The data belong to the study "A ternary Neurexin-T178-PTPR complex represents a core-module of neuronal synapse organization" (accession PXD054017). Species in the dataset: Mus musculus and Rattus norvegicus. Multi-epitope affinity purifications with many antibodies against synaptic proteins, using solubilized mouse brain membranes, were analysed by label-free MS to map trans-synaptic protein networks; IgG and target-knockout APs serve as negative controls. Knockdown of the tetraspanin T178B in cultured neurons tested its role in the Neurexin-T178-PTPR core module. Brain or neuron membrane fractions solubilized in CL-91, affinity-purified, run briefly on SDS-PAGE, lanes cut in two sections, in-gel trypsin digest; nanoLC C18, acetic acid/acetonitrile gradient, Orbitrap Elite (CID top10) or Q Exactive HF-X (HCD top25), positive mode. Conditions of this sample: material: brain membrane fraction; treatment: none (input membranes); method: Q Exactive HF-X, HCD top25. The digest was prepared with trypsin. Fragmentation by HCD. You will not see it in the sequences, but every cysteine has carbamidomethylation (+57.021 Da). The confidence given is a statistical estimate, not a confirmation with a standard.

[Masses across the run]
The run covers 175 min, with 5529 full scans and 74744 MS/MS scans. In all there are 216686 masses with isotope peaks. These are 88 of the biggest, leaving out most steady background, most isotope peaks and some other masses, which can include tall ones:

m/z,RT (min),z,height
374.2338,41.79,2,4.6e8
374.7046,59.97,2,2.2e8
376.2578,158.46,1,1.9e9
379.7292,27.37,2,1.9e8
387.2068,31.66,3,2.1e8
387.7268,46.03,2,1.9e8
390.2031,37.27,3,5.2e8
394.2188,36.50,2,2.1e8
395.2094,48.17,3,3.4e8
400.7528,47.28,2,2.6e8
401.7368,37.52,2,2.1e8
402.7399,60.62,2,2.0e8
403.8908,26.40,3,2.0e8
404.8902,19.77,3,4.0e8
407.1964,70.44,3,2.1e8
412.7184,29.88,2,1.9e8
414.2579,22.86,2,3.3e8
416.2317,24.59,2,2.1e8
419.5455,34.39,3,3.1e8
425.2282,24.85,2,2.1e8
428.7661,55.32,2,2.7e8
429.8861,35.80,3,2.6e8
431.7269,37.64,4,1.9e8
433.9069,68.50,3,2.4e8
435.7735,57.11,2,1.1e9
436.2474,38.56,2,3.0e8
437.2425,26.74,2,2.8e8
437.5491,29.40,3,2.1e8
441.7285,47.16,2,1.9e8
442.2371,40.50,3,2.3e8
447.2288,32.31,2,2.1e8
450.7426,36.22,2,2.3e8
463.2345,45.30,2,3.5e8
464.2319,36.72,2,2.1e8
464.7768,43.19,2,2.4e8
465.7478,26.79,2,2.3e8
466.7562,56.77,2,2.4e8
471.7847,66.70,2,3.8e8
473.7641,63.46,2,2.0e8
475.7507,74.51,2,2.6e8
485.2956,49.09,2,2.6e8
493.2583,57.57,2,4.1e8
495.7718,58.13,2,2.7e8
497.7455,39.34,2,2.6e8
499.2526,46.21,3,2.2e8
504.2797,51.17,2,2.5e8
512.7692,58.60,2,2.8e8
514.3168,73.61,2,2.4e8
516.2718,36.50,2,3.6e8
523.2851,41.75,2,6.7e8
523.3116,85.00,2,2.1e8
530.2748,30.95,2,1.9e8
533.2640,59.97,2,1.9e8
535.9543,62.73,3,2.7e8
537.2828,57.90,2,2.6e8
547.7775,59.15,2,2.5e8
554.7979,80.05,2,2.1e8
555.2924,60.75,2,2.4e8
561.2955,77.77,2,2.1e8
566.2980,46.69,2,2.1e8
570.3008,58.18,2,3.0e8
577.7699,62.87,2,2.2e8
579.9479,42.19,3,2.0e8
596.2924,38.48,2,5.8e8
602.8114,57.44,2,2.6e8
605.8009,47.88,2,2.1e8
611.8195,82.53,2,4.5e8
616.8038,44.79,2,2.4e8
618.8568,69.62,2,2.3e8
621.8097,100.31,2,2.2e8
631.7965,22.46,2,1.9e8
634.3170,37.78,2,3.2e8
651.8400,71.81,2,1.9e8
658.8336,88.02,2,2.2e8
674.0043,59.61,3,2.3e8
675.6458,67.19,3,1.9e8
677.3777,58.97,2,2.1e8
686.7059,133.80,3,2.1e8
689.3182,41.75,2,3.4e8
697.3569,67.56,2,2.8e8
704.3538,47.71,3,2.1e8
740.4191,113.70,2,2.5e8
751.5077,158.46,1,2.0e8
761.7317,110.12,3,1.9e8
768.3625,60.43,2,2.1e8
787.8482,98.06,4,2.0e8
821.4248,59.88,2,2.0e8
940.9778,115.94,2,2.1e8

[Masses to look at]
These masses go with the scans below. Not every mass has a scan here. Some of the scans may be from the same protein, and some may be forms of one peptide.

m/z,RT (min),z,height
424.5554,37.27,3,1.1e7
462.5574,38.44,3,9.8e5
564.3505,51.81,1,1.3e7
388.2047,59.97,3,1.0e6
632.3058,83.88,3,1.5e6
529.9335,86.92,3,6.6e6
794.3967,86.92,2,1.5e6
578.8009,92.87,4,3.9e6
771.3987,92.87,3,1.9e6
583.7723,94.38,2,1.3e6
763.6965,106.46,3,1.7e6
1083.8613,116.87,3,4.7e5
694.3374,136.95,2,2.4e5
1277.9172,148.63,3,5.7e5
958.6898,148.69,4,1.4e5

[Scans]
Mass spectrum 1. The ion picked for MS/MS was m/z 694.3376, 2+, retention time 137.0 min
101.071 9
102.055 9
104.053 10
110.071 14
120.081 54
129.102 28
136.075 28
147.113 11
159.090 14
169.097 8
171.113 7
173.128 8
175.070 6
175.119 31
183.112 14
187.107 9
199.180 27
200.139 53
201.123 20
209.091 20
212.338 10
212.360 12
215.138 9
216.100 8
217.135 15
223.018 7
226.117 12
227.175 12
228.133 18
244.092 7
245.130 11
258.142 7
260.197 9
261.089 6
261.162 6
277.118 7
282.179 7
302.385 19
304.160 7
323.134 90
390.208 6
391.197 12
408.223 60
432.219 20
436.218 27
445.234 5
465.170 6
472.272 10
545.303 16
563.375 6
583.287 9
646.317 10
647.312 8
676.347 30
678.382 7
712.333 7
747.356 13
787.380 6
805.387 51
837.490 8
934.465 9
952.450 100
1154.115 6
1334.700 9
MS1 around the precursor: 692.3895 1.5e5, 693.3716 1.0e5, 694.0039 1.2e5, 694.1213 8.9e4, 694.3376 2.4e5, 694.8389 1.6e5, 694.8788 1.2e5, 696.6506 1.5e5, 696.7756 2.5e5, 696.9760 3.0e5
Possible peptides:
#1 (-17.03)-QPNIFEMLQER | 99%
From: E3 ubiquitin-protein ligase HECW1 (Hecw1, Q8K4P8)
Fragment matches:
m/z 101.071: imm Q
m/z 102.055: imm E
m/z 104.053: imm M
m/z 120.081: imm F
m/z 175.119: y1
m/z 200.139: int. NI-CO
m/z 209.091: b2
m/z 217.135: int. ML-CO
m/z 228.133: int. NI
m/z 245.130: int. ML
m/z 261.089: int. EM
m/z 261.162: int. IF
m/z 277.118: int. FE
m/z 304.160: y2
m/z 323.134: b3
m/z 390.208: int. IFE
m/z 408.223: a4
m/z 432.219: y3
m/z 436.218: b4
m/z 545.303: y4
m/z 583.287: b5
m/z 676.347: y5
m/z 712.333: b6
m/z 787.380: y6-H2O
m/z 805.387: y6
m/z 952.450: y7

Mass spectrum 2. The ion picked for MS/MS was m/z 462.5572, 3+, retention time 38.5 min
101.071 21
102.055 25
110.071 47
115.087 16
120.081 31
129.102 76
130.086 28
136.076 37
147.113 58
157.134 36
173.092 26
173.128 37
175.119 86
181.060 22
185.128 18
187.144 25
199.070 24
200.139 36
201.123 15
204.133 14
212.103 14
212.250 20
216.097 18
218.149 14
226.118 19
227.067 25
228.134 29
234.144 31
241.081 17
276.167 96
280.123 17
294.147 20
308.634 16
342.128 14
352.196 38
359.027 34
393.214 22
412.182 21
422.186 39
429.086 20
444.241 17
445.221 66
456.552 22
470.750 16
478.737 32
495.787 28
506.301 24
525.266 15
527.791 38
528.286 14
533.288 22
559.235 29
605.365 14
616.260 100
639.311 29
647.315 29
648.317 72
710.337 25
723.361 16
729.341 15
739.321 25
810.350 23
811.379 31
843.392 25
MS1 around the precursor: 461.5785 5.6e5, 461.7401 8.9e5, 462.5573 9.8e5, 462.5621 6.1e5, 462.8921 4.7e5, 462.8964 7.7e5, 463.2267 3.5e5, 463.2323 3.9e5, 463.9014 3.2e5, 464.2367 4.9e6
Possible peptides:
#1 QETAINIGHSCR | 99%
From: Phospholipid-transporting ATPase IA (Atp8a1, P70704)
Fragment matches:
m/z 101.071: a1
m/z 102.055: imm E
m/z 110.071: imm H
m/z 175.119: y1
m/z 241.081: b2-NH3
m/z 280.123: y4^2
m/z 308.634: y5^2
m/z 342.128: b3-NH3
m/z 412.182: b4-H2O
m/z 422.186: y3
m/z 456.552: p-H2O^3
m/z 478.737: y8^2
m/z 525.266: b5-H2O
m/z 559.235: y4
m/z 616.260: y5
m/z 639.311: b6-H2O
m/z 729.341: y6
m/z 843.392: y7

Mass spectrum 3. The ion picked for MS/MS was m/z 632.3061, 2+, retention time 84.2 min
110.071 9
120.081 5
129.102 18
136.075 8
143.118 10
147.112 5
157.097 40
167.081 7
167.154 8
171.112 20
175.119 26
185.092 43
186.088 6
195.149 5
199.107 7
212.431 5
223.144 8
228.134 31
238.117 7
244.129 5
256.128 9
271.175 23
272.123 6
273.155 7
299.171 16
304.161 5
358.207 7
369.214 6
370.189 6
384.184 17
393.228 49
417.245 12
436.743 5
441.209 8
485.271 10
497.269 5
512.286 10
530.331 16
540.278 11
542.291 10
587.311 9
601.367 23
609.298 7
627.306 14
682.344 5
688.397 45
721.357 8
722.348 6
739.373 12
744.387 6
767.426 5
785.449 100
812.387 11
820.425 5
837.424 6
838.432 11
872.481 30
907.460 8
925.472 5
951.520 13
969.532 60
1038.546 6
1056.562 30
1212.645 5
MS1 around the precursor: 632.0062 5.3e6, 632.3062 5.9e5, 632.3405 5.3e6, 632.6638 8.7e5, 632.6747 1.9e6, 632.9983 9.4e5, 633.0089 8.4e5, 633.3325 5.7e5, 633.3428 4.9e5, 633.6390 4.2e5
Possible peptides: unassigned
Some peaks fit a peptide that may have been co-isolated: LGGAPTGQGVSPSPSAILER (3+), giving b2 171.112, y1 175.119, b3 228.134, b4 299.171, y2 304.161, y3 417.245, b6 497.269, y4 530.331, y5 601.367, b8 682.344, y6 688.397, b9 739.373, y7 785.449, b10 838.432, y8 872.481, b11 925.472, y9 969.532, y10 1056.562, y12 1212.645

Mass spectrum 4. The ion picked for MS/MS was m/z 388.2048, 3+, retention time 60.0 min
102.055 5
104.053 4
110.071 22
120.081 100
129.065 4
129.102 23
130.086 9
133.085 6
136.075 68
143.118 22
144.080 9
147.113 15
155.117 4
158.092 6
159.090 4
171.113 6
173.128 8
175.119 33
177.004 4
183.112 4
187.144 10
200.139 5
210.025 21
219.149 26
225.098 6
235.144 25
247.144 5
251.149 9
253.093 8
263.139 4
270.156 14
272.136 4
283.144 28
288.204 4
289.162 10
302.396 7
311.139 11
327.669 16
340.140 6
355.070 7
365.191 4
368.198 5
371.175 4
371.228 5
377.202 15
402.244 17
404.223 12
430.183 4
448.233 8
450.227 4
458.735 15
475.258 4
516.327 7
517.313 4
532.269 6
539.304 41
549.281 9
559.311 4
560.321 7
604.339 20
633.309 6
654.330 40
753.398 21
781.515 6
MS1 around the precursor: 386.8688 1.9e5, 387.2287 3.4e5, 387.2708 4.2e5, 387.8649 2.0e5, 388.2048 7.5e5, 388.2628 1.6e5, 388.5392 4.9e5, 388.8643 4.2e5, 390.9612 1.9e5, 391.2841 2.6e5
Possible peptides:
#1 VFYVDHINR | 99%
From: E3 ubiquitin-protein ligase HECW1 (Hecw1, Q8K4P8)
Fragment matches:
m/z 110.071: imm H
m/z 120.081: imm F
m/z 136.075: imm Y
m/z 158.092: y1-NH3
m/z 175.119: y1
m/z 219.149: a2
m/z 225.098: int. DH-CO
m/z 235.144: int. YV-CO
m/z 247.144: b2
m/z 251.149: int. HI
m/z 253.093: int. DH
m/z 263.139: int. YV
m/z 270.156: y4^2
m/z 272.136: y2-NH3
m/z 283.144: int. FY-CO
m/z 289.162: y2
m/z 311.139: int. FY
m/z 327.669: y5^2
m/z 365.191: int. HIN
m/z 368.198: y6-H2O^2
m/z 377.202: y6^2
m/z 402.244: y3
m/z 458.735: y7^2
m/z 532.269: y8^2
m/z 539.304: y4
m/z 654.330: y5
m/z 753.398: y6

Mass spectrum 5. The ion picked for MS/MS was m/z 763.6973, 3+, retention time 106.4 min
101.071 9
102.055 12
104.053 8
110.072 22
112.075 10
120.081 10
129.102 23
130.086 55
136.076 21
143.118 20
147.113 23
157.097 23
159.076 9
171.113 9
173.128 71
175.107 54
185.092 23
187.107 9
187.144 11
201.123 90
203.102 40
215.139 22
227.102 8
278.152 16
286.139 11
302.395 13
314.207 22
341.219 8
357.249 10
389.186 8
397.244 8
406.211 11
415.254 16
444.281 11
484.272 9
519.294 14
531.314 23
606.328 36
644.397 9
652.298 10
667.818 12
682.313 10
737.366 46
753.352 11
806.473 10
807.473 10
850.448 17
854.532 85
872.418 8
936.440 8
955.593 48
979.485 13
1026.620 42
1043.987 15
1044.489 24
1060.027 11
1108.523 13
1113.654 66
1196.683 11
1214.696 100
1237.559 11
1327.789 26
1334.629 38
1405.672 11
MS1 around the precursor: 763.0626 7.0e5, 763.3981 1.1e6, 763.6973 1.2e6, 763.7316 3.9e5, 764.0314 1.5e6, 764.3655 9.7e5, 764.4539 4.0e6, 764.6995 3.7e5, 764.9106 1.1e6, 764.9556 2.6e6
Possible peptides:
#1 TTTNDLTHAPEEEIMSLQMK | 99%
From: Neuroligin-1 (Nlgn1, Q99K10)
Fragment matches:
m/z 101.071: imm Q
m/z 102.055: imm E
m/z 104.053: imm M
m/z 110.072: imm H
m/z 129.102: y1-H2O
m/z 130.086: y1-NH3
m/z 147.113: y1
m/z 175.107: a2
m/z 185.092: b2-H2O
m/z 203.102: b2
m/z 278.152: y2
m/z 286.139: b3-H2O
m/z 389.186: y3-NH3
m/z 406.211: y3
m/z 519.294: y4
m/z 606.328: y5
m/z 667.818: y11^2
m/z 737.366: y6
m/z 850.448: y7
m/z 936.440: y16^2
m/z 979.485: y8
m/z 1043.987: y18^2
m/z 1044.489: y18^2 iso1
m/z 1108.523: y9
m/z 1237.559: y10
m/z 1334.629: y11
m/z 1405.672: y12
Likely also present: SIITSATPLISSPLK (2+), giving b2 201.123, b3 314.207, y3 357.249, b4 415.254, y4 444.281, y5 531.314, y6 644.397, y8 854.532, y10 1026.620, y11 1113.654, y12 1214.696, y13 1327.789

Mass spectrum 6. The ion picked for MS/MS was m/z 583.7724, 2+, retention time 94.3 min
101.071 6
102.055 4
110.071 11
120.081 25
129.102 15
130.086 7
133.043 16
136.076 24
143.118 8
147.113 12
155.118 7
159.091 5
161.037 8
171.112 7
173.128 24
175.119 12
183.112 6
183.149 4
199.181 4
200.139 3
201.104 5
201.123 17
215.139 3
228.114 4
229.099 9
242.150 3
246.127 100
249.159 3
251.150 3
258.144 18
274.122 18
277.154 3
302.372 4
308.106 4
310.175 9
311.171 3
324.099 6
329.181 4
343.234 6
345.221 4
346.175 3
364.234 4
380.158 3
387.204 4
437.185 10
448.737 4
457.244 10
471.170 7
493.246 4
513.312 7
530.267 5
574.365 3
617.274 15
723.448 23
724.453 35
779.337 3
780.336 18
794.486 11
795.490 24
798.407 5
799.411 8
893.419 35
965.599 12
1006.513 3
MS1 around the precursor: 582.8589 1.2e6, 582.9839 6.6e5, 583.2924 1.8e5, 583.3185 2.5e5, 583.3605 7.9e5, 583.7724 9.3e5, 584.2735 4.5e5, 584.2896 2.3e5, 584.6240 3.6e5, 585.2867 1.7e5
Possible peptides:
#1 CILYCFYK | 99%
From: Phospholipid-transporting ATPase IA (Atp8a1, P70704) (or a close relative)
Fragment matches:
m/z 120.081: imm F
m/z 129.102: y1-H2O
m/z 130.086: y1-NH3
m/z 133.043: a1
m/z 136.076: imm Y
m/z 147.113: y1
m/z 246.127: a2
m/z 249.159: int. LY-CO
m/z 274.122: b2
m/z 277.154: int. LY
m/z 308.106: int. CF
m/z 310.175: y2
m/z 324.099: int. YC
m/z 387.204: b3
m/z 437.185: int. LYC
m/z 457.244: y3
m/z 471.170: int. YCF
m/z 617.274: y4
m/z 780.336: y5
m/z 893.419: y6
m/z 1006.513: y7
Likely also present: IHLPLNYPPGSPDLGR (3+), giving y1 175.119, b2 251.150, y3 345.221, b3 364.234, b5 574.365, y8 798.407

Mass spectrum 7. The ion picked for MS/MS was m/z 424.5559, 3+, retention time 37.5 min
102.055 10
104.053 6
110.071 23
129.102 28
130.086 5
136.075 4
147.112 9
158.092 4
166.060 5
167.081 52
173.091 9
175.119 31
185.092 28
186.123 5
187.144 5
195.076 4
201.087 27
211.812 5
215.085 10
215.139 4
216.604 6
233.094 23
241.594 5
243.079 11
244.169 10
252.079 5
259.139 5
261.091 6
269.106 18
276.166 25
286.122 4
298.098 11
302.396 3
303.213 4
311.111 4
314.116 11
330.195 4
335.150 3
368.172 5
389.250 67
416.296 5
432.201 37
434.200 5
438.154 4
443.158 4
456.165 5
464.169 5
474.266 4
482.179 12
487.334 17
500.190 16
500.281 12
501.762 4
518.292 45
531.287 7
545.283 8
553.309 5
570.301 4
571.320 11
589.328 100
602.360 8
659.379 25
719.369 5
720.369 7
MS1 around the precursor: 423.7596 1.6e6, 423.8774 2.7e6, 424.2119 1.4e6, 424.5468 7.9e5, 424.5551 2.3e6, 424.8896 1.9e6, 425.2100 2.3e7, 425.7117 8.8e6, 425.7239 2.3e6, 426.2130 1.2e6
Possible peptides:
#1 HCTTLGDALRK | 98%
From: Phospholipid-transporting ATPase IA (Atp8a1, P70704)
Fragment matches:
m/z 110.071: imm H
m/z 129.102: y1-H2O
m/z 130.086: y1-NH3
m/z 147.112: y1
m/z 241.594: b4-H2O^2
m/z 244.169: y4^2
m/z 298.098: b2
m/z 303.213: y2
m/z 330.195: y6^2
m/z 416.296: y3
m/z 482.179: b4-H2O
m/z 487.334: y4
m/z 500.190: b4
m/z 602.360: y5
m/z 659.379: y6

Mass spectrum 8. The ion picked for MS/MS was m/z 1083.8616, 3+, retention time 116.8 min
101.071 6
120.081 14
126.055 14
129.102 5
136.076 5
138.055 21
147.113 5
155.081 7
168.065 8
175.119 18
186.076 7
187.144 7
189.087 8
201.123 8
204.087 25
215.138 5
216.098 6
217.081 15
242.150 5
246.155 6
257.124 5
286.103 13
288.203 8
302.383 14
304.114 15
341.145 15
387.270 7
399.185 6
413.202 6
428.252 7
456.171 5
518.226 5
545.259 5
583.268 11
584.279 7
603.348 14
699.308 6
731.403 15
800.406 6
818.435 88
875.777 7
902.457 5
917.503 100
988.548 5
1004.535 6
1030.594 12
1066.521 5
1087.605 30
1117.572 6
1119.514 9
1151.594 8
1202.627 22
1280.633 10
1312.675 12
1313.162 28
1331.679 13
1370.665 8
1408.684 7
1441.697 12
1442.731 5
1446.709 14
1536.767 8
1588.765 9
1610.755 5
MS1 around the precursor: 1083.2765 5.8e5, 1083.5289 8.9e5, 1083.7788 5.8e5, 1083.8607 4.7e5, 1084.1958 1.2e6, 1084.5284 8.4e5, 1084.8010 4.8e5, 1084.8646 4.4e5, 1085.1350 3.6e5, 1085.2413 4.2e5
Possible peptides:
#1 SESLQQNLLHGYAFSQDEN(+0.98)GIVSQSEVIR | 99%
From: Phospholipid-transporting ATPase IA (Atp8a1, P70704)
Fragment matches:
m/z 101.071: imm Q
m/z 120.081: imm F
m/z 136.076: imm Y
m/z 175.119: y1
m/z 189.087: a2
m/z 201.123: int. SL
m/z 216.098: int. SQ
m/z 217.081: b2
m/z 242.150: int. LQ
m/z 257.124: int. QQ
m/z 286.103: b3-H2O
m/z 288.203: y2
m/z 304.114: b3
m/z 387.270: y3
m/z 399.185: b4-H2O
m/z 428.252: int. IVSQ
m/z 545.259: b5
m/z 603.348: y5
m/z 731.403: y6
m/z 818.435: y7
m/z 917.503: y8
m/z 1030.594: y9
m/z 1087.605: y10
m/z 1202.627: y11
m/z 1280.633: y23-NH3^2
m/z 1331.679: y12
m/z 1370.665: b12
m/z 1408.684: y25-NH3^2
m/z 1441.697: b13
m/z 1446.709: y13
m/z 1588.765: b14

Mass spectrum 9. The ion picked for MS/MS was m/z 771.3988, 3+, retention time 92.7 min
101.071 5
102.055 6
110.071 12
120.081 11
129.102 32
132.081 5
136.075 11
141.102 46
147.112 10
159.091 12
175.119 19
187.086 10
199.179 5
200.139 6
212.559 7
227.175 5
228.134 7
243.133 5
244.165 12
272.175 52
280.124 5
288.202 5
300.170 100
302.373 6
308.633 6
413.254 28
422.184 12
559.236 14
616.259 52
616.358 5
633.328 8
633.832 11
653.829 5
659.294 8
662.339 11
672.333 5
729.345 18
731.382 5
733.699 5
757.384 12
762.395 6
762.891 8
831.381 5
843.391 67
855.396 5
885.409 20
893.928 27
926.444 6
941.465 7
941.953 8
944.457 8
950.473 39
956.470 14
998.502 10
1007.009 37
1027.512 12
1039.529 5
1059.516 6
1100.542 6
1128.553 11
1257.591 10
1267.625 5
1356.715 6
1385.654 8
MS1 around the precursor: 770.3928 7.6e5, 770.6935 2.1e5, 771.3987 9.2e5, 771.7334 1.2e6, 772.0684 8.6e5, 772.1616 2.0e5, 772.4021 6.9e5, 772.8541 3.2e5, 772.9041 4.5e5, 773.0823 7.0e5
Relative to scan 2, the neutral mass is about 926.52 Da heavier. Recurring here: scan 2's y1, y3, y4, y4^2, y5, y5^2, y6 and y7.
Possible peptides:
#1 IWILTGDKQETAINIGHSCR | 99%
From: Phospholipid-transporting ATPase IA (Atp8a1, P70704)
Fragment matches:
m/z 101.071: imm Q
m/z 102.055: imm E
m/z 110.071: imm H
m/z 159.091: imm W
m/z 175.119: y1
m/z 199.179: int. IL-CO
m/z 200.139: int. IN-CO
m/z 227.175: int. IL
m/z 228.134: int. IN
m/z 272.175: a2
m/z 280.124: y4^2
m/z 300.170: b2
m/z 308.633: y5^2
m/z 413.254: b3
m/z 422.184: y3
m/z 559.236: y4
m/z 616.259: y5
m/z 729.345: y6
m/z 733.699: y19^3
m/z 757.384: y13^2
m/z 843.391: y7
m/z 885.409: y16-NH3^2
m/z 893.928: y16^2
m/z 941.465: y17-H2O^2
m/z 941.953: y17-NH3^2
m/z 950.473: y17^2
m/z 956.470: y8
m/z 998.502: y18-NH3^2
m/z 1007.009: y18^2
m/z 1027.512: y9
m/z 1128.553: y10
m/z 1257.591: y11
m/z 1356.715: b12
m/z 1385.654: y12

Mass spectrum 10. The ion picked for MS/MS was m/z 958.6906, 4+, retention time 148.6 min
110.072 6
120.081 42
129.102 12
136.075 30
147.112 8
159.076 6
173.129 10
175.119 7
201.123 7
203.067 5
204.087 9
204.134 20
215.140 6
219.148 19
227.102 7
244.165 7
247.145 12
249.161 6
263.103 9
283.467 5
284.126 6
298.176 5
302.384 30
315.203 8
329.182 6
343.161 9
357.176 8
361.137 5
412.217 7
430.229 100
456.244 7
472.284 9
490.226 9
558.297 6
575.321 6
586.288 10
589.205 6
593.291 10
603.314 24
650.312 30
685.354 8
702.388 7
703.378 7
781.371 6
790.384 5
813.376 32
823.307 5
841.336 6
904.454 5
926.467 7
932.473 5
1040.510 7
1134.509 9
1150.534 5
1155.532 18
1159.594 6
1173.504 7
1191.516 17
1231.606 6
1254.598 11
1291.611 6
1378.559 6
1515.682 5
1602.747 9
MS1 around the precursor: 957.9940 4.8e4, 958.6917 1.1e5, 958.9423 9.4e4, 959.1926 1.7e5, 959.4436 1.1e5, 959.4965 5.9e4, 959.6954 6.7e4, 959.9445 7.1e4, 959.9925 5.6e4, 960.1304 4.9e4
Possible peptides:
#1 FVENIVDSDDGVSASDFDFAVSNFVDNLYGYPEGK | 90%
From: Neuroligin-1 (Nlgn1, Q99K10)
Fragment matches:
m/z 120.081: imm F
m/z 129.102: y1-H2O
m/z 136.075: imm Y
m/z 147.112: y1
m/z 159.076: int. SA
m/z 203.067: int. DS
m/z 204.134: y2
m/z 219.148: a2
m/z 227.102: int. PE
m/z 247.145: b2
m/z 263.103: int. DF
m/z 284.126: int. PEG
m/z 343.161: int. VEN
m/z 357.176: int. ENI
m/z 361.137: int. SASD
m/z 412.217: y4-H2O
m/z 430.229: y4
m/z 456.244: int. VENI
m/z 490.226: b4
m/z 575.321: a5
m/z 586.288: b5-NH3
m/z 593.291: y5
m/z 603.314: b5
m/z 650.312: y6
m/z 685.354: b6-NH3
m/z 702.388: b6
m/z 813.376: y7
m/z 904.454: b8
m/z 926.467: y8
m/z 1040.510: y9
m/z 1134.509: b10
m/z 1155.532: y10
m/z 1173.504: b11-H2O
m/z 1191.516: b11
m/z 1254.598: y11
m/z 1602.747: y14

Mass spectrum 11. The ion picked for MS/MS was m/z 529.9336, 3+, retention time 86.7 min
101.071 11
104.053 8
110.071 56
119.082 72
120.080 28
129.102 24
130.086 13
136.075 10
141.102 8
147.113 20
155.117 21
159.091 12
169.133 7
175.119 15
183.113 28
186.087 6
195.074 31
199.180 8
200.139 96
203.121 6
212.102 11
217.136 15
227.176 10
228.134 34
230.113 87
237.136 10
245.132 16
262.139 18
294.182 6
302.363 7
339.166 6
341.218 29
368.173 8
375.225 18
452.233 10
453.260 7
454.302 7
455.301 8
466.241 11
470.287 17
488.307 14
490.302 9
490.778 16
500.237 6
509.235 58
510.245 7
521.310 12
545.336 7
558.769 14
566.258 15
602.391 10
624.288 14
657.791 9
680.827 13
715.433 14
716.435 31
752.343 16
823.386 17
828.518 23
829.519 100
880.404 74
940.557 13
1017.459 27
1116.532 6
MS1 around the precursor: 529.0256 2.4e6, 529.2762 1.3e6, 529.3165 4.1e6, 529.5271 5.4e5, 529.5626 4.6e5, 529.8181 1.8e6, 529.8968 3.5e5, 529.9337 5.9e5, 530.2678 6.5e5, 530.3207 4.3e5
Possible peptides:
#1 NLLMVHGAWNYNR | 99%
From: Phospholipid-transporting ATPase IA (Atp8a1, P70704)
Fragment matches:
m/z 104.053: imm M
m/z 110.071: imm H
m/z 136.075: imm Y
m/z 159.091: imm W
m/z 175.119: y1
m/z 200.139: a2
m/z 228.134: b2
m/z 341.218: b3
m/z 368.173: int. MVH
m/z 509.235: y8^2
m/z 558.769: y9^2
m/z 624.288: y10^2
m/z 680.827: y11^2
m/z 752.343: y5
m/z 823.386: y6
m/z 880.404: y7
m/z 1017.459: y8
m/z 1116.532: y9

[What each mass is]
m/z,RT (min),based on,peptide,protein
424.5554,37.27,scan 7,HCTTLGDALRK,Atp8a1
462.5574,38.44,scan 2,QETAINIGHSCR,Atp8a1
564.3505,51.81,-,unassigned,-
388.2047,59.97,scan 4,VFYVDHINR,Hecw1
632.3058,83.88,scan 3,unassigned,-
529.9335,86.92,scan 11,NLLMVHGAWNYNR,Atp8a1
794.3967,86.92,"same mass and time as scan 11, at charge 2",NLLMVHGAWNYNR,Atp8a1
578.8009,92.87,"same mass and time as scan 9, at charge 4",IWILTGDKQETAINIGHSCR,Atp8a1
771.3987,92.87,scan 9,IWILTGDKQETAINIGHSCR,Atp8a1
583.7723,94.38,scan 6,CILYCFYK,Atp8a1 (or a close relative)
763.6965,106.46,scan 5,TTTNDLTHAPEEEIMSLQMK,Nlgn1
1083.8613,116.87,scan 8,SESLQQNLLHGYAFSQDEN(+0.98)GIVSQSEVIR,Atp8a1
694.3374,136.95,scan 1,(-17.03)-QPNIFEMLQER,Hecw1
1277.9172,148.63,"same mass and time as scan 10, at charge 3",FVENIVDSDDGVSASDFDFAVSNFVDNLYGYPEGK,Nlgn1
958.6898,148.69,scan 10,FVENIVDSDDGVSASDFDFAVSNFVDNLYGYPEGK,Nlgn1

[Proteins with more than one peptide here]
- Scans 1 and 4: 2 peptides of E3 ubiquitin-protein ligase HECW1 (Hecw1, Q8K4P8). These scans cover residues 842-850 and 1123-1133 of its 1604 residues.
- Scans 2, 6, 7, 8, 9 and 11: 6 peptides of Phospholipid-transporting ATPase IA (Atp8a1, P70704). These scans cover residues 681-700, 726-736, 842-854, 858-865 and 1124-1152 of its 1164 residues. 1 of the peptides could also come from a close relative.
- Scans 5 and 10: 2 peptides of Neuroligin-1 (Nlgn1, Q99K10). These scans cover residues 415-449 and 737-756 of its 843 residues.